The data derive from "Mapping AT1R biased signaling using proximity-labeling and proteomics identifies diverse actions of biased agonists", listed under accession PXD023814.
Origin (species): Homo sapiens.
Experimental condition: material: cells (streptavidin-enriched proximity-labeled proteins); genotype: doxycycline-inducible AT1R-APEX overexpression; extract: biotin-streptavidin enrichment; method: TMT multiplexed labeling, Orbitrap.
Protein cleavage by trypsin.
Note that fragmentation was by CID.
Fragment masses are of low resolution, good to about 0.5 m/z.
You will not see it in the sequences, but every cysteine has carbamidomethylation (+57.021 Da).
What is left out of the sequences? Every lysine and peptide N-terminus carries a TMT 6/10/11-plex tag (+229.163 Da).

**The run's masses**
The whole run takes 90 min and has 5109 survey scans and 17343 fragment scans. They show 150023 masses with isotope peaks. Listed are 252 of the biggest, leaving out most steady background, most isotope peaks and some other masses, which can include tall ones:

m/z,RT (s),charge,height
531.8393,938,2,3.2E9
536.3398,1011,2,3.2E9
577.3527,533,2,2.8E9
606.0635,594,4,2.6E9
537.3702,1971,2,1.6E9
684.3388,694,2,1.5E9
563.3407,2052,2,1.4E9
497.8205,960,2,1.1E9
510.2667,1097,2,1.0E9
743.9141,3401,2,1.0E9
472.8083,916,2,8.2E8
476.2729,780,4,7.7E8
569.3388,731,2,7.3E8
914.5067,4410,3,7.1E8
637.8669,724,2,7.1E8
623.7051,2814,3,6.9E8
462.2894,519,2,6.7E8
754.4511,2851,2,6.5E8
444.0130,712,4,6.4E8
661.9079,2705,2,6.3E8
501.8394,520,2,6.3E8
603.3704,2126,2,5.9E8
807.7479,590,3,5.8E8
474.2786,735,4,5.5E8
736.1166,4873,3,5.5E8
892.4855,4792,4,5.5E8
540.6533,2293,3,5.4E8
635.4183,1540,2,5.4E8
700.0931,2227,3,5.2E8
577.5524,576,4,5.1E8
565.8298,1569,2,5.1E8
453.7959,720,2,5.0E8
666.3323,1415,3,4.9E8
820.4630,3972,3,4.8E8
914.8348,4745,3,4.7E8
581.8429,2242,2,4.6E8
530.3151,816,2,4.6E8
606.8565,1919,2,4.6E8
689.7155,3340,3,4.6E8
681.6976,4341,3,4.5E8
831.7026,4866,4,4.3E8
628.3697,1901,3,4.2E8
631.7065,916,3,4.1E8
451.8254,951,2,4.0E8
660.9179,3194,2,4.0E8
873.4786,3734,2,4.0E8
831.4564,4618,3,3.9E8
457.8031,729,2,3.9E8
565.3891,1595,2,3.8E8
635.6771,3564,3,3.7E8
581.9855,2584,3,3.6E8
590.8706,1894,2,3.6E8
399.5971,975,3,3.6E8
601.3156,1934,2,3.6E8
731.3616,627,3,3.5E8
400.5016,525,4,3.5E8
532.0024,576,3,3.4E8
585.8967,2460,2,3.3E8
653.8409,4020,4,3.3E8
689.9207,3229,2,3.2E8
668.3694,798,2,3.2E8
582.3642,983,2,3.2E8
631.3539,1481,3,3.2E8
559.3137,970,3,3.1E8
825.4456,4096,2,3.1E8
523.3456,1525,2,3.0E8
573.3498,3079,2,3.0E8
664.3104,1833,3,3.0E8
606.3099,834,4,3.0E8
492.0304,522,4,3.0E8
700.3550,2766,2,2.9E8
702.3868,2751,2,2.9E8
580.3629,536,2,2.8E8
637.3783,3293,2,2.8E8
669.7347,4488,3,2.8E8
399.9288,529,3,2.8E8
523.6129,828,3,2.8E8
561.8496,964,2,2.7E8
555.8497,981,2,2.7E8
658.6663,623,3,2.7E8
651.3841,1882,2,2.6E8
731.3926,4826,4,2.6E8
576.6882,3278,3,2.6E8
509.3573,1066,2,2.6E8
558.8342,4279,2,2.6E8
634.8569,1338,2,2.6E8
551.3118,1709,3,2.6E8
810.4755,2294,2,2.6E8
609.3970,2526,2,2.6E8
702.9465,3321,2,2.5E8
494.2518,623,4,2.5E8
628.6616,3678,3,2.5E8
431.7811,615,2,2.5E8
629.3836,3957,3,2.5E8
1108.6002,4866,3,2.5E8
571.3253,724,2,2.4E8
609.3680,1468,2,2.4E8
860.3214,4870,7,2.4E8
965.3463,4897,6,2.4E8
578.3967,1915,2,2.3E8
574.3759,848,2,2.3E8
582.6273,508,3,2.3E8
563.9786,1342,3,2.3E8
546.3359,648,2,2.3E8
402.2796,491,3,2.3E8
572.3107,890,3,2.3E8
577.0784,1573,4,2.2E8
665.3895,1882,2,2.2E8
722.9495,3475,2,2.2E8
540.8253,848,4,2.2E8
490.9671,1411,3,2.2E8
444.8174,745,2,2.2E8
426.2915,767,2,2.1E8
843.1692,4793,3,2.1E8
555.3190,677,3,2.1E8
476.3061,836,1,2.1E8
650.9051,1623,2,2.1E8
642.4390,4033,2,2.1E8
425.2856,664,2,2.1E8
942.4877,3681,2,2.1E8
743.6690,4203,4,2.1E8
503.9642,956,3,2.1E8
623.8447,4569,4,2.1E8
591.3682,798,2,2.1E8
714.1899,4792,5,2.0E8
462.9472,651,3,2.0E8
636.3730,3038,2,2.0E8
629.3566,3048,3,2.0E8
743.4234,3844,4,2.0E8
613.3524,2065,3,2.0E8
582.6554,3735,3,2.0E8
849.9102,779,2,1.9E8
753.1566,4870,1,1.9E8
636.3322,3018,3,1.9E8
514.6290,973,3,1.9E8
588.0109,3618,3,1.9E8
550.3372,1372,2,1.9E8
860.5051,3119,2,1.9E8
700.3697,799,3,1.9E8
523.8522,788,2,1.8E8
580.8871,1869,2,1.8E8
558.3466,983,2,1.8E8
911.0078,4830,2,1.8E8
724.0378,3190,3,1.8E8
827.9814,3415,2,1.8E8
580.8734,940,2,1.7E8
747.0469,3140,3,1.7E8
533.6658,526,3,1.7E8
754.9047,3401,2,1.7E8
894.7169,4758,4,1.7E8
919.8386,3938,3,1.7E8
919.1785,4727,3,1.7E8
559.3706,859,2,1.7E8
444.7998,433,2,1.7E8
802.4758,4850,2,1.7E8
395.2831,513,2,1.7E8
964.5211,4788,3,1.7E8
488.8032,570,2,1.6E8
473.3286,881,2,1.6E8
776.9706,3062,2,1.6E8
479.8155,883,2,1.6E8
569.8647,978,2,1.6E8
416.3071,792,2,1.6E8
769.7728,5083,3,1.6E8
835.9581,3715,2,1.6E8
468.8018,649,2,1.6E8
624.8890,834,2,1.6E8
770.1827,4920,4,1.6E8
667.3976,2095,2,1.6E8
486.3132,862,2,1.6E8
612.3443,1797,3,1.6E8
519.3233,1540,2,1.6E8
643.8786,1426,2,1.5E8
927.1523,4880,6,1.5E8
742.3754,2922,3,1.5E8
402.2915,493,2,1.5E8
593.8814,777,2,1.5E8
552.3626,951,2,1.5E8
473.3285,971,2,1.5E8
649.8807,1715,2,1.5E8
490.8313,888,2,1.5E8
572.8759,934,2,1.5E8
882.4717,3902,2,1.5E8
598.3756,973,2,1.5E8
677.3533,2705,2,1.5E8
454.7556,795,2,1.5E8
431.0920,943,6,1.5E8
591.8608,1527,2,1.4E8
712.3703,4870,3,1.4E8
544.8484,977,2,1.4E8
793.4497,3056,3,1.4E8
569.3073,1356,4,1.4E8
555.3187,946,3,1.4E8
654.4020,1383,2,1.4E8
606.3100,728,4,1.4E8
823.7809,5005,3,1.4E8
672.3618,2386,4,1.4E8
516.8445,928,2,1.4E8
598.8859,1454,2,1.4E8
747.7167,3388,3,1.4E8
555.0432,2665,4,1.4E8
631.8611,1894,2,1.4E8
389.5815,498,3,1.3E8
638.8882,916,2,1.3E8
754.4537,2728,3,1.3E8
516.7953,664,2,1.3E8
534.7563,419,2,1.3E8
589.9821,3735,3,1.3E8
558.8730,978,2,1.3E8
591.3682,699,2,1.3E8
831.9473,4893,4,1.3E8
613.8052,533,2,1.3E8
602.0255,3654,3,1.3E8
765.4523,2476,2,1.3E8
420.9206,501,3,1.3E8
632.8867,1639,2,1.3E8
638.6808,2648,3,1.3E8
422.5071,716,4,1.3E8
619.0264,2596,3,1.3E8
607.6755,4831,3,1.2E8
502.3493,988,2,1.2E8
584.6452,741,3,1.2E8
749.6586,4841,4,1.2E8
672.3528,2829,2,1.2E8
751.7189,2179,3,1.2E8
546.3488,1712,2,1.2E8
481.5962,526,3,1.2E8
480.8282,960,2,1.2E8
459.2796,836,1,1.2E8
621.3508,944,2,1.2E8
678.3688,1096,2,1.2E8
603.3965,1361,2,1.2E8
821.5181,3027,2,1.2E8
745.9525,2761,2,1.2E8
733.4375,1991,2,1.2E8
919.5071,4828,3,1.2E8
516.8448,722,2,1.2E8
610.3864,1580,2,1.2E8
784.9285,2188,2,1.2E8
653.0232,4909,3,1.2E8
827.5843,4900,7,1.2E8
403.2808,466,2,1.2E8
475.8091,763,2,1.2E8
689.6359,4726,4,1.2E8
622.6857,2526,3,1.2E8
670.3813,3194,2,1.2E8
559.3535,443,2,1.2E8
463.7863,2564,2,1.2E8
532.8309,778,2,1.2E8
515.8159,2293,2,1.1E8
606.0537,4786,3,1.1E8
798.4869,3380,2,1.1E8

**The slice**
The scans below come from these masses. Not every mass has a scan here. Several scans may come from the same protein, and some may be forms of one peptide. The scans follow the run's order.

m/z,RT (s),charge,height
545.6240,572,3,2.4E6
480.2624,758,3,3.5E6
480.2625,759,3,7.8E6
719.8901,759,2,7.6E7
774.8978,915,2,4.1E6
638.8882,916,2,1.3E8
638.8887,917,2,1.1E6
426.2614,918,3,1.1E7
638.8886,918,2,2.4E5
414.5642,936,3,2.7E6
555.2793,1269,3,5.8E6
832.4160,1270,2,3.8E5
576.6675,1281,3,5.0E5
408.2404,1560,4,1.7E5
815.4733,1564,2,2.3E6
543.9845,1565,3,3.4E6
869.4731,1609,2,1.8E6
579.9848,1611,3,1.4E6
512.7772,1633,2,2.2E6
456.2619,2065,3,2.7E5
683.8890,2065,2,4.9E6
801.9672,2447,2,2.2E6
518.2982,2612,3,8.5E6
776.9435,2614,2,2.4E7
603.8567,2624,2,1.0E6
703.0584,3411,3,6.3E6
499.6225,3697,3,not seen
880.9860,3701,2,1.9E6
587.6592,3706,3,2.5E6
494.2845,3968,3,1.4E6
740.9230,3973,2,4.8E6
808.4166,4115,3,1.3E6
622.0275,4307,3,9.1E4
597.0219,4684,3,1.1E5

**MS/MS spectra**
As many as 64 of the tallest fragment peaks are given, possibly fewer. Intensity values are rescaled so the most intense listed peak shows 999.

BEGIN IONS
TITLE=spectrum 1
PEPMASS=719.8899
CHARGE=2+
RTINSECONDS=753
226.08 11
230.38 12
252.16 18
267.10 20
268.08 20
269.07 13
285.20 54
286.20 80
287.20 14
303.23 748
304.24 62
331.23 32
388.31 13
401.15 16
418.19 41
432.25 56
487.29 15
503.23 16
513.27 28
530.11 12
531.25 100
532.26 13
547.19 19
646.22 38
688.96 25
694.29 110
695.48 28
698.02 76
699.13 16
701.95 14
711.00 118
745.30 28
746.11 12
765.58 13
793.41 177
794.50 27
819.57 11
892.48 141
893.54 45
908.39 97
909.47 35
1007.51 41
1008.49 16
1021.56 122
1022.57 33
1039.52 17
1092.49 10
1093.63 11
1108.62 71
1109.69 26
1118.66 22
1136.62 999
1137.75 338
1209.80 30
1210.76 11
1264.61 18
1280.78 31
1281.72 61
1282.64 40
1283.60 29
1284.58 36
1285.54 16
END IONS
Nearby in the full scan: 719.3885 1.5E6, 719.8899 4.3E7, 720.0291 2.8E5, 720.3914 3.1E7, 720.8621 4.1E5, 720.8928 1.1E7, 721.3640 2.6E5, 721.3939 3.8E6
Annotated peaks: y3 (418.19) | y4 (547.19) | y5 (646.22) | y6 (745.30) | y7 (908.39) | y8 (1007.51) | b1 (331.23) | b2 (432.25) | b3 (531.25) | b4 (694.29) | b5 (793.41) | b6 (892.48) | b7 (1021.56) | b8 (1136.62) | b9 (1264.61) | y2-H2O (285.20) | y2-NH3 (286.20) | b3-H2O (513.27) | b8-H2O (1118.66) | a1 or y2 (303.23) | p-H2O++ (711.00) | b3 13C (532.26) | b4 13C (695.48) | y6 13C (746.11) | b5 13C (794.50) | b6 13C (893.54) | y7 13C (909.47) | y8 13C (1008.49) | b7 13C (1022.57) | b8 13C (1137.75)
Candidate: TTVYVVEDQR (confidence 99%)
Source protein: Cysteine-rich and transmembrane domain-containing protein 1 (CYSTM1, Q9H1C7)

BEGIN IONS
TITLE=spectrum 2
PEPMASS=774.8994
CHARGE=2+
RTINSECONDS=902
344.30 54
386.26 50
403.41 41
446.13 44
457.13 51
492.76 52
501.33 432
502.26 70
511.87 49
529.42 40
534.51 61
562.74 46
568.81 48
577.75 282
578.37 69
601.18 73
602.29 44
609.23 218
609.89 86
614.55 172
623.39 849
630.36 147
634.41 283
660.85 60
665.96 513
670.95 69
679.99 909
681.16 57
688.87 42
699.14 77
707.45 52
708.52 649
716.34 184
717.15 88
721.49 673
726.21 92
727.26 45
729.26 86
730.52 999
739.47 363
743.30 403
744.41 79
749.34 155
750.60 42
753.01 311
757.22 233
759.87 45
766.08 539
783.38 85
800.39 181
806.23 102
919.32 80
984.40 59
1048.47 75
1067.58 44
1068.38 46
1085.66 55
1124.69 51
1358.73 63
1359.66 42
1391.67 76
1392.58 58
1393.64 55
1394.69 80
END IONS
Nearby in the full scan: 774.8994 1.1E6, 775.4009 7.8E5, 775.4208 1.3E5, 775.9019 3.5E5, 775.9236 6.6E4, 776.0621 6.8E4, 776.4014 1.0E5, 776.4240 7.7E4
Annotated peaks: y7 (749.34) | y8 (806.23) | y9 (919.32) | y10 (1048.47) | b1 (386.26) | b2 (501.33) | b3 (630.36) | b4 (743.30) | b5 (800.39) | b7 (984.40) | b8 (1085.66) | b9++ (623.39) | b10 (1358.73) | b10++ (679.99) | b11++ (730.52) | y4-H2O (446.13) | y6-H2O (634.41) | b4-NH3 (726.21) | b5-NH3 (783.38) | b8-H2O (1067.58) | b8-NH3 (1068.38) | p-H2O++ (766.08) | b2 13C (502.26) | b4-NH3 13C (727.26) | b4 13C (744.41) | b10 13C (1359.66)
Candidate: RDELGPSTCLTA (confidence 99%)
Source protein: Cysteine-rich and transmembrane domain-containing protein 1 (CYSTM1, Q9H1C7)

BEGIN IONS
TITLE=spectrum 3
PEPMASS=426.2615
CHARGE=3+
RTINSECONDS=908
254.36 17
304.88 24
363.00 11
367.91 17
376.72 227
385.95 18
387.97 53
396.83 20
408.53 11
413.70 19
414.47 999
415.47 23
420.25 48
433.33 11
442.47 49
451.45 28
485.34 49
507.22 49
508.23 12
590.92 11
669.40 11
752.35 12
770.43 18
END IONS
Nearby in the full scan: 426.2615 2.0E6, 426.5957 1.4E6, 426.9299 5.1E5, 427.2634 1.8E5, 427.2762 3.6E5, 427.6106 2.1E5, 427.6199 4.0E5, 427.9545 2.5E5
Annotated peaks: y2 (507.22) | y3++ (304.88) | y5++ (396.83) | b2 (414.47) | b3 (485.34) | b7++ (451.45) | b6-H2O++ (376.72) | b7-H2O++ (442.47) | p-H2O+++ (420.25) | b2 13C (415.47) | y2 13C (508.23)
Candidate: ALAPSTMK (confidence 98%)
Source protein: Actin, cytoplasmic 2 (ACTG1, P63261) (or a close relative)

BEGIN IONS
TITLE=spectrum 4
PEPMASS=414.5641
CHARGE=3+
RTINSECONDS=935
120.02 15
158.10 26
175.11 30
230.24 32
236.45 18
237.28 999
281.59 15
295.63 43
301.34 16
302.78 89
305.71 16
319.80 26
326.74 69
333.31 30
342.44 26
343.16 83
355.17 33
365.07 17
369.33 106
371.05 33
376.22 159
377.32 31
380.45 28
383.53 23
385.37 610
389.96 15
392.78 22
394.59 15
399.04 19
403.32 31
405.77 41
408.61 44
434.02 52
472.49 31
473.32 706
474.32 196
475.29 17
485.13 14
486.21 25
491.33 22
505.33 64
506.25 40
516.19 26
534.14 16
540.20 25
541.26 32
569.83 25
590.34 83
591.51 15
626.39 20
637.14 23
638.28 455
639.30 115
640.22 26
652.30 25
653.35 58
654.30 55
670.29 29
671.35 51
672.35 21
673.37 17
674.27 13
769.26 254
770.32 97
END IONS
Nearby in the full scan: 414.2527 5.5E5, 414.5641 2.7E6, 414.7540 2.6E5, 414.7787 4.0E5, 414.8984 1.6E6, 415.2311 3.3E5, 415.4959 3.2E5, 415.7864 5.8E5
Annotated peaks: y1 (376.22) | y2 (473.32) | y2++ (237.28) | y3++ (302.78) | b4 (638.28) | b5 (769.26) | b5++ (385.37) | y1 13C (377.32) | y2 13C (474.32) | b4 13C (639.30) | b5 13C (770.32)
Candidate: GMGYMPK (confidence 60%)
Source protein: Coronin-1C (CORO1C, Q9ULV4) (or a close relative), if the peptide is right

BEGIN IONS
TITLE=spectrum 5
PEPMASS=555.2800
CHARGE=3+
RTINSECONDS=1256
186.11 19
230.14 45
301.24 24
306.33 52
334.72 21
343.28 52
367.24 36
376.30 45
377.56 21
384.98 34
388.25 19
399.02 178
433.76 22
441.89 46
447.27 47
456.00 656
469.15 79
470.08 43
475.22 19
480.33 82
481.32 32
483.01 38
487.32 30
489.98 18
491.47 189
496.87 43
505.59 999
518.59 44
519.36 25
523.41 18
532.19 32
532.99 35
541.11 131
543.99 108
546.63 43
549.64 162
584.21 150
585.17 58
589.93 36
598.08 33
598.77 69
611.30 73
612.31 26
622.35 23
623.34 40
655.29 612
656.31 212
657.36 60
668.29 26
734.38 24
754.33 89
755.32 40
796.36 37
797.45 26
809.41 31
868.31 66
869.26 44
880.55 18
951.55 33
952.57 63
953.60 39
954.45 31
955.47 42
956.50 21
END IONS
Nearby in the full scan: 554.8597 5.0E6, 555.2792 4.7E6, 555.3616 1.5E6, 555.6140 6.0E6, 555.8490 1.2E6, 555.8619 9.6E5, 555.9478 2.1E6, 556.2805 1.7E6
Annotated peaks: y3 (469.15) | y4 (584.21) | y5 (655.29) | y6 (754.33) | y7 (868.31) | b1 (367.24) | b2 (480.33) | b3 (611.30) | b4 (668.29) | b5 (796.36) | b5++ (399.02) | b6++ (456.00) | b7++ (505.59) | b8++ (541.11) | p-H2O+++ (549.64) | b2 13C (481.32) | y4 13C (585.17) | b3 13C (612.31) | y5 13C (656.31) | y6 13C (755.32) | y7 13C (869.26)
Candidate: HIMGQNVADYMR (confidence 99%)
Source protein: Large ribosomal subunit protein uL18 (RPL5, P46777)

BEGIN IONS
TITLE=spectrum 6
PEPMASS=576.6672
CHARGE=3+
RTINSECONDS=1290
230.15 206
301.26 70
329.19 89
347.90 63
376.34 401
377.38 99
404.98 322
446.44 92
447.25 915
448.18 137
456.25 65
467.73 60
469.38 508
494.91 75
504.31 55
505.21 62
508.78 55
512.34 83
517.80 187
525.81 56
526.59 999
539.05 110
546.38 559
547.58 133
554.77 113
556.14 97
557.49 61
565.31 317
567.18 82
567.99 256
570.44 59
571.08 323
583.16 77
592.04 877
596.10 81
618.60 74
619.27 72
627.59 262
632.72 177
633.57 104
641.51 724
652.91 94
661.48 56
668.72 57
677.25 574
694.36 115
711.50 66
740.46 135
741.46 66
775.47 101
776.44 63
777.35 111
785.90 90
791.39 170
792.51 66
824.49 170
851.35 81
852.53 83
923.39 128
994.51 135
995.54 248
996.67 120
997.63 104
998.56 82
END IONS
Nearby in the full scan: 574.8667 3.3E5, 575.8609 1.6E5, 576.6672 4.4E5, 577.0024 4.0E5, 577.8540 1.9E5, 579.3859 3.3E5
Annotated peaks: y1 (376.34) | y2 (447.25) | y3 (546.38) | y4 (677.25) | y5 (791.39) | b2 (456.25) | b3 (557.49) | b4 (694.36) | b4++ (347.90) | b5++ (404.98) | b6++ (469.38) | b7++ (526.59) | b8++ (592.04) | b9++ (641.51) | y7-H2O++ (508.78) | y1 13C (377.38) | y2 13C (448.18) | y5 13C (792.51)
Candidate: LLTHNENMVAK (confidence 99%)
Source protein: Large ribosomal subunit protein uL1 (RPL10A, P62906)

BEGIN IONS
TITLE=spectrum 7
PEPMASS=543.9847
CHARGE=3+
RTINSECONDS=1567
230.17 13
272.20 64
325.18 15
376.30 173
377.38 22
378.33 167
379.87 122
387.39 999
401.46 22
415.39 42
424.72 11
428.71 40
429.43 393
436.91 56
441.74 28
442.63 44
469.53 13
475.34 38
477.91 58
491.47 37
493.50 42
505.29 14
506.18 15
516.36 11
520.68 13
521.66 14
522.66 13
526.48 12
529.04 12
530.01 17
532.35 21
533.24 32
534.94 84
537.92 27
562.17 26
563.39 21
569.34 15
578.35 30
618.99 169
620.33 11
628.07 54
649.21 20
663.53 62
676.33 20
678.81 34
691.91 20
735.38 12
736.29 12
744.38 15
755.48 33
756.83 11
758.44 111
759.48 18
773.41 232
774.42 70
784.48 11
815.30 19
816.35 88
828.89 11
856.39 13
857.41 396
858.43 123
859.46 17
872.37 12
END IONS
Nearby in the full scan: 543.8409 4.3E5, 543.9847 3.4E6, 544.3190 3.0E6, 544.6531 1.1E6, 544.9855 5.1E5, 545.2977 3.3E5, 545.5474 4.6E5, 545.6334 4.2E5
Annotated peaks: y1 (376.30) | y2 (475.34) | y5 (676.33) | y6 (773.41) | y6++ (387.39) | y7++ (436.91) | b3 (533.24) | b5 (758.44) | b5++ (379.87) | b6 (857.41) | b6++ (429.43) | b7++ (477.91) | b9++ (534.94) | b10++ (578.35) | y6-H2O (755.48) | y6-H2O++ (378.33) | b11-H2O++ (618.99) | y1 13C (377.38) | b5 13C (759.48) | y6 13C (774.42) | b6 13C (858.43)
Candidate: ATMPQVPGGSVK (confidence 99%)
Source protein: NHS-like protein 1 (NHSL1, Q5SYE7)

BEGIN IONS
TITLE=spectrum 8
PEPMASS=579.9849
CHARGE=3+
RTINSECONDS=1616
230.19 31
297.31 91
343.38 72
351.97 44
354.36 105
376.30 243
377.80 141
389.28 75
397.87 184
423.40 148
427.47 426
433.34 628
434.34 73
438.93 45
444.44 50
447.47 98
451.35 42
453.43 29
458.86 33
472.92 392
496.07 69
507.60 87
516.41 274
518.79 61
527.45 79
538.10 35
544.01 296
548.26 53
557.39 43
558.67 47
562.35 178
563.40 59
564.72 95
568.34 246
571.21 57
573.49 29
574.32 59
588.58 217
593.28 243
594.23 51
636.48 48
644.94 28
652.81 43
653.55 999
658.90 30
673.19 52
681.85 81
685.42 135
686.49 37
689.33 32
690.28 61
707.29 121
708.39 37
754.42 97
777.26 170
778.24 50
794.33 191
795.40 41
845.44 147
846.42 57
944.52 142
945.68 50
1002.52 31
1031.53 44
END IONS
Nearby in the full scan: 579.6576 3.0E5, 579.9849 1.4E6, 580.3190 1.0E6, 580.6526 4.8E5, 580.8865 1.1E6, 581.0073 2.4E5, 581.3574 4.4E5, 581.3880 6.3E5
Annotated peaks: y1 (376.30) | y2 (433.34) | y3 (593.28) | y3++ (297.31) | y4 (707.29) | y4++ (354.36) | y5 (794.33) | y5++ (397.87) | y6++ (447.47) | y7++ (527.45) | b3 (557.39) | b5 (685.42) | b6 (845.44) | b6++ (423.40) | b7 (944.52) | b7++ (472.92) | b8 (1031.53) | b8++ (516.41) | b10++ (653.55) | b11++ (681.85) | y4-H2O (689.33) | y4-NH3 (690.28) | y5-NH3 (777.26) | y2 13C (434.34) | y3 13C (594.23) | b5 13C (686.49) | y4 13C (708.39) | y5-NH3 13C (778.24) | y5 13C (795.40) | b6 13C (846.42) | b7 13C (945.68)
Candidate: TLLGACVSNCGK (confidence 99%)
Source protein: Signal transducing adapter molecule 1 (STAM, Q92783)

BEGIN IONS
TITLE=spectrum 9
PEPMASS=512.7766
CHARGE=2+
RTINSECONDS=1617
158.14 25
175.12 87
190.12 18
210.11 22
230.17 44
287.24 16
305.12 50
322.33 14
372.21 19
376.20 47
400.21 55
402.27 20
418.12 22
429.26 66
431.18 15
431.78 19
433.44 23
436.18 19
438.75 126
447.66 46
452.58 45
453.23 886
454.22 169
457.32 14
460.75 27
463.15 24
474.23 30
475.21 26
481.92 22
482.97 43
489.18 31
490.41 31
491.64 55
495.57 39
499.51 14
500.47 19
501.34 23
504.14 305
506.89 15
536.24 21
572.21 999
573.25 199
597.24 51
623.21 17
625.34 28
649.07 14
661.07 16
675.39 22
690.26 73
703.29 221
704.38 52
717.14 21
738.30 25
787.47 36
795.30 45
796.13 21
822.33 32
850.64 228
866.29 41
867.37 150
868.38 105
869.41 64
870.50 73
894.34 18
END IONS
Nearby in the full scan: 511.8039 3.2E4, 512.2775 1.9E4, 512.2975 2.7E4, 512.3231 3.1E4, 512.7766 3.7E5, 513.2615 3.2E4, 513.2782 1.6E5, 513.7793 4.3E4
Annotated peaks: y1 (175.12) | y3 (453.23) | y5 (625.34) | y6 (738.30) | b2 (400.21) | b3 (457.32) | b4 (572.21) | b5 (703.29) | y1-NH3 (158.14) | y2-NH3 (305.12) | a2 (372.21) | a3 (429.26) | a5 (675.39) | p-H2O++ (504.14) | y3 13C (454.22) | b4 13C (573.25) | b5 13C (704.38)
Candidate: GLGDMFR (confidence 98%)
Source protein: Partitioning defective 3 homolog (PARD3, Q8TEW0)

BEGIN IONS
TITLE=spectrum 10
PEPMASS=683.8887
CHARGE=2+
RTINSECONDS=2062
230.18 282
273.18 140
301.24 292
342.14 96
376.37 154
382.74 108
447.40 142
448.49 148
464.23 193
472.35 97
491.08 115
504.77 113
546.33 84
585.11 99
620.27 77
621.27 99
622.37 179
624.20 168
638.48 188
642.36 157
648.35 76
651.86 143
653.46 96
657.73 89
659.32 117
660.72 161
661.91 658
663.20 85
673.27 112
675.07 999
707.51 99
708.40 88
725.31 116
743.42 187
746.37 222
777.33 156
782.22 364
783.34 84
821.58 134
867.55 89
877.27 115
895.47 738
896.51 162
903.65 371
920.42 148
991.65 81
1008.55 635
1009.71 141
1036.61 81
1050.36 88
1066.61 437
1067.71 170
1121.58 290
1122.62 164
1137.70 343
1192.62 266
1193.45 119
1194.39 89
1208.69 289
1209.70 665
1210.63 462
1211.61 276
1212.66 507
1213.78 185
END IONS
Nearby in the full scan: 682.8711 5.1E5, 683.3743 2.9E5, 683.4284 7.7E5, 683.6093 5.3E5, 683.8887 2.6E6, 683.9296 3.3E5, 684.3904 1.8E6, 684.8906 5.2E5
Annotated peaks: y4 (472.35) | y6 (642.36) | y7 (743.42) | y8 (903.65) | y9 (1066.61) | b1 (301.24) | b2 (464.23) | b3 (624.20) | b4 (725.31) | b5 (782.22) | b6 (895.47) | b7 (1008.55) | b8 (1121.58) | b9 (1192.62) | y3-NH3 (342.14) | a1 (273.18) | p-H2O++ (675.07) | b5 13C (783.34) | b6 13C (896.51) | b7 13C (1009.71) | y9 13C (1067.71) | b8 13C (1122.62) | b9 13C (1193.45)
Candidate: AYCTGLLLAR (confidence 99%)
Source protein: Large ribosomal subunit protein uL18 (RPL5, P46777)

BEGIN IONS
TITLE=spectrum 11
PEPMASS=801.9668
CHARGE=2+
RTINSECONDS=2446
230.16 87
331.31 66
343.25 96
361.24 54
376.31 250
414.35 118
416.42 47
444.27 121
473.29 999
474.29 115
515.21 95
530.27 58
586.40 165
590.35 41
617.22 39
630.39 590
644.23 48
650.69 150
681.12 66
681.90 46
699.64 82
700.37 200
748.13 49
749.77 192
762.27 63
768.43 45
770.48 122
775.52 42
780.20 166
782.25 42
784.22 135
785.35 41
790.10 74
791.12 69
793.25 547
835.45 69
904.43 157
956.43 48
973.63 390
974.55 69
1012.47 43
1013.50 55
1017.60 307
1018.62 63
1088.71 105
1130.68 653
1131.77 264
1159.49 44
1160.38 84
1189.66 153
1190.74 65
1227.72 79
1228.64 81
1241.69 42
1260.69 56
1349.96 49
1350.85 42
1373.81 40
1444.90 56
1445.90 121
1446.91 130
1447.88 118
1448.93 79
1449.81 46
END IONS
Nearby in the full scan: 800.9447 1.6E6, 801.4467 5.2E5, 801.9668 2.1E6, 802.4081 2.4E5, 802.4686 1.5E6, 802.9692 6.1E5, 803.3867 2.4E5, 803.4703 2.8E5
Annotated peaks: y1 (376.31) | y2 (473.29) | y3 (586.40) | y4 (699.64) | y6 (973.63) | y7 (1088.71) | b1 (331.31) | b2 (444.27) | b3 (515.21) | b4 (630.39) | b6 (904.43) | b7 (1017.60) | b8 (1130.68) | b9 (1227.72) | a2 (416.42) | p-H2O++ (793.25) | y2 13C (474.29) | y6 13C (974.55) | b7 13C (1018.62) | b8 13C (1131.77)
Candidate: TLADCNLLPK (confidence 99%)
Source protein: Chloride intracellular channel protein 4 (CLIC4, Q9Y696) (or a close relative)

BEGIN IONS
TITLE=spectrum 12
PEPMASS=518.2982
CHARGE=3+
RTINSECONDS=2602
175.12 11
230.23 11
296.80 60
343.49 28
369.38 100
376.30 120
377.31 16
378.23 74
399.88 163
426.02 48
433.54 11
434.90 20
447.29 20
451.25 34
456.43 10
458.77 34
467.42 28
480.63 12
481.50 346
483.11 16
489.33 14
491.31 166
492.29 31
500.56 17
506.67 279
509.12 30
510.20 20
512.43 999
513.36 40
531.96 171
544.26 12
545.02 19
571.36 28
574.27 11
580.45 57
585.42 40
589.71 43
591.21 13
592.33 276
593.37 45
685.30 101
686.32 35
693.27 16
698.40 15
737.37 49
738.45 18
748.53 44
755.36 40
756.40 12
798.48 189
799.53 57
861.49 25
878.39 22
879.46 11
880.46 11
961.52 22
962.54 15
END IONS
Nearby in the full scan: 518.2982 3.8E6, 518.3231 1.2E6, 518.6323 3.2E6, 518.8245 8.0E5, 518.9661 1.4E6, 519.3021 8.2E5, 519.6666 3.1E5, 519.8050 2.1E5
Annotated peaks: y1 (376.30) | y2 (491.31) | y3 (592.33) | y3++ (296.80) | y4 (755.36) | y4++ (378.23) | y5++ (434.90) | b3 (571.36) | b4 (685.30) | b5 (798.48) | b5++ (399.88) | b6 (961.52) | b6++ (481.50) | b7++ (531.96) | y4-H2O (737.37) | y4-H2O++ (369.38) | b8-H2O++ (580.45) | p-H2O+++ (512.43) | y1 13C (377.31) | y2 13C (492.29) | y3 13C (593.37) | b4 13C (686.32) | y4-H2O 13C (738.45) | y4 13C (756.40) | b5 13C (799.53) | b6 13C (962.54)
Candidate: PMINLYTDK (confidence 99%)
Source protein: TATA-binding protein-associated factor 2N (TAF15, Q92804)

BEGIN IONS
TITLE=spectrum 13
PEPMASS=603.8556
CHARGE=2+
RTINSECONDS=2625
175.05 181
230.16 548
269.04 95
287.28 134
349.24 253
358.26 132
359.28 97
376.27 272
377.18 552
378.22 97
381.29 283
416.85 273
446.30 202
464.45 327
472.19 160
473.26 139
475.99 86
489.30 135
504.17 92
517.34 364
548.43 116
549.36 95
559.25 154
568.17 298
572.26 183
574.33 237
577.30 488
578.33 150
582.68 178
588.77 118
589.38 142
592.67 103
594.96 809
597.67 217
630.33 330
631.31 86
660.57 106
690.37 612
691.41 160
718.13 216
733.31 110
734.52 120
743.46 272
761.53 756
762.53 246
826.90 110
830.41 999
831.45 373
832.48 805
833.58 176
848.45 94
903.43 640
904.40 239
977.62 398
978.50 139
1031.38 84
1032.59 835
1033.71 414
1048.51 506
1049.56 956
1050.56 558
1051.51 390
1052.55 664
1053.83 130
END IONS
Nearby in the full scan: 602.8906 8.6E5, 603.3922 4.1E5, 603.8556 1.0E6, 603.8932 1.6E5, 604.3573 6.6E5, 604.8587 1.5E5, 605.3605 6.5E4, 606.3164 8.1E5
Annotated peaks: y1 (175.05) | y5 (517.34) | y6 (630.33) | y7 (743.46) | y8 (830.41) | b1 (377.18) | b3 (577.30) | b4 (690.37) | b5 (761.53) | b6 (832.48) | b7 (903.43) | b8 (1032.59) | b3-H2O (559.25) | a1 (349.24) | y4 or b2-H2O (446.30) | p-H2O++ (594.96) | b1 13C (378.22) | b3 13C (578.33) | y6 13C (631.31) | b4 13C (691.41) | b5 13C (762.53) | y8 13C (831.45) | b6 13C (833.58) | b7 13C (904.40) | b8 13C (1033.71)
Candidate: FSLLAAAER (confidence 99%)
Source protein: CDK5 and ABL1 enzyme substrate 1 (CABLES1, Q8TDN4)

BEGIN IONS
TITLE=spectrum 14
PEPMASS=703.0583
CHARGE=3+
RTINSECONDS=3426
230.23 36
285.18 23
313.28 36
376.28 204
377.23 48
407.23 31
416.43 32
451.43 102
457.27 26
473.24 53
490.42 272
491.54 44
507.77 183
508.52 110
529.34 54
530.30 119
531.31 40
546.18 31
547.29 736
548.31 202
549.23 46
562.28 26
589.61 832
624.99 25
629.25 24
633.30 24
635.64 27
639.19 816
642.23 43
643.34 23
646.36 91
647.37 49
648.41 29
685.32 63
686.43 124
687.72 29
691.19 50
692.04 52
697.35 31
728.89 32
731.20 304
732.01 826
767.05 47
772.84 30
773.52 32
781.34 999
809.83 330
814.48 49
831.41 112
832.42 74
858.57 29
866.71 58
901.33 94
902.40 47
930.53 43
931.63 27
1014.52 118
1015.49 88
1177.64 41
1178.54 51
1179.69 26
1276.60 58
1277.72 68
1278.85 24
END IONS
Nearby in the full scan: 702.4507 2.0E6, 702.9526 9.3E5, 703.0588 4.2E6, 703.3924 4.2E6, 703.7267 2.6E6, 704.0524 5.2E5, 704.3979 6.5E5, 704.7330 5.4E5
Annotated peaks: y1 (376.28) | y2 (490.42) | y3 (547.29) | y4 (646.36) | y6 (831.41) | y7 (930.53) | b4 (642.23) | b6 (901.33) | b6++ (451.43) | b7 (1014.52) | b7++ (507.77) | b8 (1177.64) | b8++ (589.61) | b9 (1276.60) | b9++ (639.19) | b11++ (731.20) | b12++ (781.34) | b13++ (809.83) | y2-NH3 (473.24) | y3-NH3 (530.30) | y5-NH3 (686.43) | y6-NH3 (814.48) | y1 13C (377.23) | y2 13C (491.54) | y3-NH3 13C (531.31) | y3 13C (548.31) | b4 13C (643.34) | y4 13C (647.37) | y6 13C (832.42) | b6 13C (902.40) | y7 13C (931.63) | b7 13C (1015.49)
Candidate: SDPICVLYVQGVGNK (confidence 99%)
Source protein: Copine-8 (CPNE8, Q86YQ8)

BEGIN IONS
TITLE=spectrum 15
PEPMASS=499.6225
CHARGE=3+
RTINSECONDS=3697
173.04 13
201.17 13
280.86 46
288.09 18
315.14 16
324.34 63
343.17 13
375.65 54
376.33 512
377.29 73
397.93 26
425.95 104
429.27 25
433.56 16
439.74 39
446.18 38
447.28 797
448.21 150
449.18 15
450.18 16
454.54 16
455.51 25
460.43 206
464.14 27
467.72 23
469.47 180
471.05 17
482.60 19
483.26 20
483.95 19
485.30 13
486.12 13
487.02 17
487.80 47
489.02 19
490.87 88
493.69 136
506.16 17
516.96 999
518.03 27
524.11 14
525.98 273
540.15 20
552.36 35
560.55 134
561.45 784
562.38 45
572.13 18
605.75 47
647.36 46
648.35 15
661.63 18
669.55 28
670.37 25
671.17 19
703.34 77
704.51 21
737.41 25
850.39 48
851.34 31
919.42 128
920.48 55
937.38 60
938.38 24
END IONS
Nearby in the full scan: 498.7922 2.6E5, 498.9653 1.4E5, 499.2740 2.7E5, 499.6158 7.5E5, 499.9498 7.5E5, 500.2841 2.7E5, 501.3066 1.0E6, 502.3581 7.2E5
Annotated peaks: y1 (376.33) | y2 (447.28) | y3++ (280.86) | y4 (647.36) | y4++ (324.34) | y5++ (397.93) | y9++ (605.75) | b5 (703.34) | b6 (850.39) | b6++ (425.95) | b7 (937.38) | b7++ (469.47) | b8++ (525.98) | b9++ (561.45) | b7-H2O (919.42) | b7-H2O++ (460.43) | b8-H2O++ (516.96) | b9-H2O++ (552.36) | p-H2O+++ (493.69) | y1 13C (377.29) | y2 13C (448.21) | y4 13C (648.35) | b5 13C (704.51) | b6 13C (851.34) | b7-H2O 13C (920.48) | b7 13C (938.38)
Candidate: GLGDMFSLAK (confidence 99%)
Source protein: a variant or close relative of Partitioning defective 3 homolog (PARD3, Q8TEW0)

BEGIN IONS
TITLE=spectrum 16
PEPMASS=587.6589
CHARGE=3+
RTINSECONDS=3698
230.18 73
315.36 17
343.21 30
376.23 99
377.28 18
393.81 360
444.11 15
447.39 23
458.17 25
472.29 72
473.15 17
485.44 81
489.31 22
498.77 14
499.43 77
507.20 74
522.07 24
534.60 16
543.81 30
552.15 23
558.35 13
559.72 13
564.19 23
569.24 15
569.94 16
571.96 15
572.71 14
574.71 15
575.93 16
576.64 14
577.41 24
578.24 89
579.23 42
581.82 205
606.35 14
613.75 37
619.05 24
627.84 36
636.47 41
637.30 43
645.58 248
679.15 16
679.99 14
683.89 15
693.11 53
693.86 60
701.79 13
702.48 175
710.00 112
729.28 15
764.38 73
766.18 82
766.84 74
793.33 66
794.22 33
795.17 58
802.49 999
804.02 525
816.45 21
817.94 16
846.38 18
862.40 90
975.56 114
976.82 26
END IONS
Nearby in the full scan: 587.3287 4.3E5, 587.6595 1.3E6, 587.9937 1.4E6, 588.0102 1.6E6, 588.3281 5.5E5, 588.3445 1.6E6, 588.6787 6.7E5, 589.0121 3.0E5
Annotated peaks: y1 (376.23) | y2 (507.20) | y5 (764.38) | y6++ (458.17) | y9++ (645.58) | y10++ (710.00) | b1 (343.21) | b2 (472.29) | b6++ (499.43) | b8++ (578.24) | b9++ (627.84) | y2-H2O (489.31) | p-H2O+++ (581.82) | y1 13C (377.28) | b2 13C (473.15)
Candidate: IEFLNEASVMK with a sodium ion in place of a proton (+21.982 Da) (unlocalised) (confidence 90%)
Source protein: Insulin-like growth factor 1 receptor (IGF1R, P08069) (or a close relative)

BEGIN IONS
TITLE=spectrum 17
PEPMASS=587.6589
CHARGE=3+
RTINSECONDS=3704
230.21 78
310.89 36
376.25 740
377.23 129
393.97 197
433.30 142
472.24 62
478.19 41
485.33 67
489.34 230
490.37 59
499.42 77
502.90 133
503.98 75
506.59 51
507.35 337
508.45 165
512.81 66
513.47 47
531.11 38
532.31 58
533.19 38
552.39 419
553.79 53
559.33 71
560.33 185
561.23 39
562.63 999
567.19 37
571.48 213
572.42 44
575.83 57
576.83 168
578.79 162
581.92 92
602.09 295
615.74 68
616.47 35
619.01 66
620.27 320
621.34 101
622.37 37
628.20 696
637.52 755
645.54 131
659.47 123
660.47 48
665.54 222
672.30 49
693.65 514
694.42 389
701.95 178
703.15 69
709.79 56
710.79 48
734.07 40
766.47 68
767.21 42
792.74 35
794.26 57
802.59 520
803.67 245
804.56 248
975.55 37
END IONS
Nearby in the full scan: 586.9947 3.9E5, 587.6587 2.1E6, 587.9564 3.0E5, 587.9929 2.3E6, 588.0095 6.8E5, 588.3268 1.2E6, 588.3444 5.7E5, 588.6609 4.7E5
Annotated peaks: -
Candidate: unidentified

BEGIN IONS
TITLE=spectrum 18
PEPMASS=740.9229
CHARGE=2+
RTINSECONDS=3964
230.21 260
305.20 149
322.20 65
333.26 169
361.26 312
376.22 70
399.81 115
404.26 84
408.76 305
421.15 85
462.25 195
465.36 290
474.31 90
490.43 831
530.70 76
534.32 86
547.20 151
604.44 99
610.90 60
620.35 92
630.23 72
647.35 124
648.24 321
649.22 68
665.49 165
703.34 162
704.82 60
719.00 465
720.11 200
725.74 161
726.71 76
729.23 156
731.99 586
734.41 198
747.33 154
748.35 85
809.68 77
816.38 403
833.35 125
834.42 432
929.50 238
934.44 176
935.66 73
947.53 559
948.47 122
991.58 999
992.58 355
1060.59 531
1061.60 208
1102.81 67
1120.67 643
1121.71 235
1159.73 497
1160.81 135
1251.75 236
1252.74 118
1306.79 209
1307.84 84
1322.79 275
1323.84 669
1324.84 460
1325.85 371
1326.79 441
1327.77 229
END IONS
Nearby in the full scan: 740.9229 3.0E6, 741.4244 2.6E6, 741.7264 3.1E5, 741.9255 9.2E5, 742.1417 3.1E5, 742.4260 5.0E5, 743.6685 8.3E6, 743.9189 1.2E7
Annotated peaks: y2 (322.20) | y3 (421.15) | y4 (534.32) | y5 (647.35) | y6 (734.41) | y9 (991.58) | y10 (1120.67) | b1 (361.26) | b2 (490.43) | b3 (547.20) | b4 (648.24) | b5 (747.33) | b6 (834.42) | b7 (947.53) | b8 (1060.59) | b9 (1159.73) | b10 (1306.79) | y2-NH3 (305.20) | y3-NH3 (404.26) | y10-H2O (1102.81) | b4-H2O (630.23) | b7-H2O (929.50) | a1 (333.26) | a2 (462.25) | a4 (620.35) | p-H2O++ (731.99) | b4 13C (649.22) | b5 13C (748.35) | b7 13C (948.47) | y9 13C (992.58) | b8 13C (1061.60) | y10 13C (1121.71) | b9 13C (1160.81) | b10 13C (1307.84)
Candidate: MEGTVSLLVFR (confidence 99%)
Source protein: Partitioning defective 3 homolog (PARD3, Q8TEW0)

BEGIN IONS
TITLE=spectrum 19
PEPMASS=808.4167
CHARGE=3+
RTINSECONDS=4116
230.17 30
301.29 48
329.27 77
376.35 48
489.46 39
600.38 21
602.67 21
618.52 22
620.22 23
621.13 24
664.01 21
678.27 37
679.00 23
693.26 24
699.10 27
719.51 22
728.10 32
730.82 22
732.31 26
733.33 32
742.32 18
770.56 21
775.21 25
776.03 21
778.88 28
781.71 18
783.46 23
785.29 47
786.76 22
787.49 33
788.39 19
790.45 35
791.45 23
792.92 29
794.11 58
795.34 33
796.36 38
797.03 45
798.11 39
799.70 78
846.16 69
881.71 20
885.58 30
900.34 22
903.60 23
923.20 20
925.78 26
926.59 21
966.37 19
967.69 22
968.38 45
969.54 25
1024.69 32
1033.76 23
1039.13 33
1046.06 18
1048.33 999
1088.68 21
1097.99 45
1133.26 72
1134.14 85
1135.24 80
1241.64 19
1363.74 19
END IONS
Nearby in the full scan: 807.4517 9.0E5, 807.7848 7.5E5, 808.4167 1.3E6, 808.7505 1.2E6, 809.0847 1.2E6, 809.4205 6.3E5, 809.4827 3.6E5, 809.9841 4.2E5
Annotated peaks: y1 (376.35) | y2 (489.46) | y3 (618.52) | y4 (719.51) | y10 (1363.74) | y13++ (846.16) | y16++ (1048.33) | b1 (329.27) | b4 (733.33) | b11++ (728.10) | b14++ (903.60) | b16++ (1024.69) | a1 (301.29)
Candidate: VPFCPMVGSEVYSTEIK and a sodium ion in place of a proton (+21.982 Da), position not fixed by the fragments (confidence 90%)
Source protein: RuvB-like 1 (RUVBL1, Q9Y265)

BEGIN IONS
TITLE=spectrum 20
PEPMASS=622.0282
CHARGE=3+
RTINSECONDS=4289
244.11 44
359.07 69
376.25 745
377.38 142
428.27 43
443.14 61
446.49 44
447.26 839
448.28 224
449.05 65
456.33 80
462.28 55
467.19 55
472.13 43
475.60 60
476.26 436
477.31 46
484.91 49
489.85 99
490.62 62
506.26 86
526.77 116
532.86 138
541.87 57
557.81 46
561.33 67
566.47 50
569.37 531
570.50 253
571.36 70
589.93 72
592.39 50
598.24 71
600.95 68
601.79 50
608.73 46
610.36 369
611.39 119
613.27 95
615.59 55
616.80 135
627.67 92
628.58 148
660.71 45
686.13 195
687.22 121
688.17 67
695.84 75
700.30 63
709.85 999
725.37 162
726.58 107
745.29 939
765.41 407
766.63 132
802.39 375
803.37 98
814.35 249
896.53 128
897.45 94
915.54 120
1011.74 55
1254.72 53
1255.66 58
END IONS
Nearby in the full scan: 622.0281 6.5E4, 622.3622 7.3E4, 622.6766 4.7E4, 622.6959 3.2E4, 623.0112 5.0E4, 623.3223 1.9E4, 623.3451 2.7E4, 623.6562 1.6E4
Annotated peaks: y1 (376.25) | y2 (447.26) | y3 (610.36) | y4 (725.37) | y6++ (484.91) | b2 (456.33) | b3 (569.37) | b5 (765.41) | b6 (896.53) | b7++ (506.26) | b9 (1254.72) | b9++ (627.67) | b10++ (709.85) | b11++ (745.29) | y3-H2O (592.39) | y10-H2O++ (695.84) | b8-H2O++ (561.33) | b10-H2O++ (700.30) | a2 (428.27) | y1 13C (377.38) | y2 13C (448.28) | y3 13C (611.39) | b6 13C (897.45)
Candidate: LLLPVMDQDYAK (confidence 99%)
Source protein: ER membrane protein complex subunit 1 (EMC1, Q8N766)

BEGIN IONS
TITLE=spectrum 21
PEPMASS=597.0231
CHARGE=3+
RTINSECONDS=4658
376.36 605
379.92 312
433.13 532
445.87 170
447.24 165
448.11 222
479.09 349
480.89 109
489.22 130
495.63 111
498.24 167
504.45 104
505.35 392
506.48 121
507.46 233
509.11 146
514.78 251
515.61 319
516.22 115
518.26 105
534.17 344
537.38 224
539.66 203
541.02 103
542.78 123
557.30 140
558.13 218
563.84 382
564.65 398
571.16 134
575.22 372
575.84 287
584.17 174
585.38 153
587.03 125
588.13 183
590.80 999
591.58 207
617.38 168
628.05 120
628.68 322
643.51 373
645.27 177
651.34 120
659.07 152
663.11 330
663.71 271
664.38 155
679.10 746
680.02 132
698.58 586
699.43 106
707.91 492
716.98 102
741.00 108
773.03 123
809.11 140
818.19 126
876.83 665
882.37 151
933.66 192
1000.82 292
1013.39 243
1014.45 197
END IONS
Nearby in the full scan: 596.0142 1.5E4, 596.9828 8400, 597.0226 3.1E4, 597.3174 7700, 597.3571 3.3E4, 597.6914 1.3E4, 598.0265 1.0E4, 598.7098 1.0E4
Annotated peaks: y1 (376.36) | y2 (433.13) | y3 (534.17) | y4 (663.11) | b6 (882.37) | b7 (1013.39) | b7++ (507.46) | b8++ (563.84) | b9++ (628.68) | b10++ (679.10) | y3-H2O (516.22) | y4-H2O (645.27) | a3 (557.30) | b7 13C (1014.45)
Candidate: IELIPSMLETGK (confidence 99%)
Source protein: Very large A-kinase anchor protein (CRYBG3, Q68DQ2)

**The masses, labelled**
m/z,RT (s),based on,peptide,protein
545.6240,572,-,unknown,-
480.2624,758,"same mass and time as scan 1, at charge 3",TTVYVVEDQR,CYSTM1
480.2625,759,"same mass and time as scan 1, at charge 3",TTVYVVEDQR,CYSTM1
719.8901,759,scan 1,TTVYVVEDQR,CYSTM1
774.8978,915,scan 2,RDELGPSTCLTA,CYSTM1
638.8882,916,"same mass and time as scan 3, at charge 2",ALAPSTMK,ACTG1 (or a close relative)
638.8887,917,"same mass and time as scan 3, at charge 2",ALAPSTMK,ACTG1 (or a close relative)
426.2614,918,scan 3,ALAPSTMK,ACTG1 (or a close relative)
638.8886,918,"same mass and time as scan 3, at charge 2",ALAPSTMK,ACTG1 (or a close relative)
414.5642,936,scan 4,GMGYMPK (uncertain),"CORO1C (or a close relative), if the peptide is right"
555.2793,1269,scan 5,HIMGQNVADYMR,RPL5
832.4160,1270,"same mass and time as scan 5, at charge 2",HIMGQNVADYMR,RPL5
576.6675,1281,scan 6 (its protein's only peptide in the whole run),LLTHNENMVAK,RPL10A (rests on one peptide)
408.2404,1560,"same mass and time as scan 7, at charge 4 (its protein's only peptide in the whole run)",ATMPQVPGGSVK,NHSL1 (rests on one peptide)
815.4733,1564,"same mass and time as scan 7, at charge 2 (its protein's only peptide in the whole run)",ATMPQVPGGSVK,NHSL1 (rests on one peptide)
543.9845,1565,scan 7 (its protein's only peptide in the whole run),ATMPQVPGGSVK,NHSL1 (rests on one peptide)
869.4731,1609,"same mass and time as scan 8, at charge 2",TLLGACVSNCGK,STAM
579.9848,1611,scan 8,TLLGACVSNCGK,STAM
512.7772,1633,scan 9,GLGDMFR,PARD3
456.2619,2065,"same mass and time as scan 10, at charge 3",AYCTGLLLAR,RPL5
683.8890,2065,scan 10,AYCTGLLLAR,RPL5
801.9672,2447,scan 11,TLADCNLLPK,CLIC4 (or a close relative)
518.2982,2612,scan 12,PMINLYTDK,TAF15
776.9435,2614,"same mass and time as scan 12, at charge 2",PMINLYTDK,TAF15
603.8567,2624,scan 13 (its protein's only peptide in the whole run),FSLLAAAER,CABLES1 (rests on one peptide)
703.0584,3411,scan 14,SDPICVLYVQGVGNK,CPNE8
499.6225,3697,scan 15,GLGDMFSLAK,a variant or close relative of PARD3
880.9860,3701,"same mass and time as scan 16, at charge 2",IEFLNEASVMK with a sodium ion in place of a proton (+21.982 Da) (unlocalised),IGF1R (or a close relative)
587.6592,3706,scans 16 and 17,IEFLNEASVMK with a sodium ion in place of a proton (+21.982 Da); the site is not settled,IGF1R (or a close relative)
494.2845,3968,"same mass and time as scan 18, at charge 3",MEGTVSLLVFR,PARD3
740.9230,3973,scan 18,MEGTVSLLVFR,PARD3
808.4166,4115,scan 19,"VPFCPMVGSEVYSTEIK and a sodium ion in place of a proton (+21.982 Da), position not fixed by the fragments",RUVBL1
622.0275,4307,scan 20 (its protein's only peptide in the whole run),LLLPVMDQDYAK,EMC1 (rests on one peptide)
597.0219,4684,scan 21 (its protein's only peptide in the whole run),IELIPSMLETGK,CRYBG3 (rests on one peptide)

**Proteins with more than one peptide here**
- Scans 1 and 2: 2 peptides of Cysteine-rich and transmembrane domain-containing protein 1 (CYSTM1, Q9H1C7). These scans cover residues 61-82 of its 97 residues.
- Scans 5 and 10: 2 peptides of Large ribosomal subunit protein uL18 (RPL5, P46777). These scans cover residues 98-107 and 198-209 of its 297 residues.
- Scans 9, 15 and 18: 3 peptides of Partitioning defective 3 homolog (PARD3, Q8TEW0) or of its close relatives.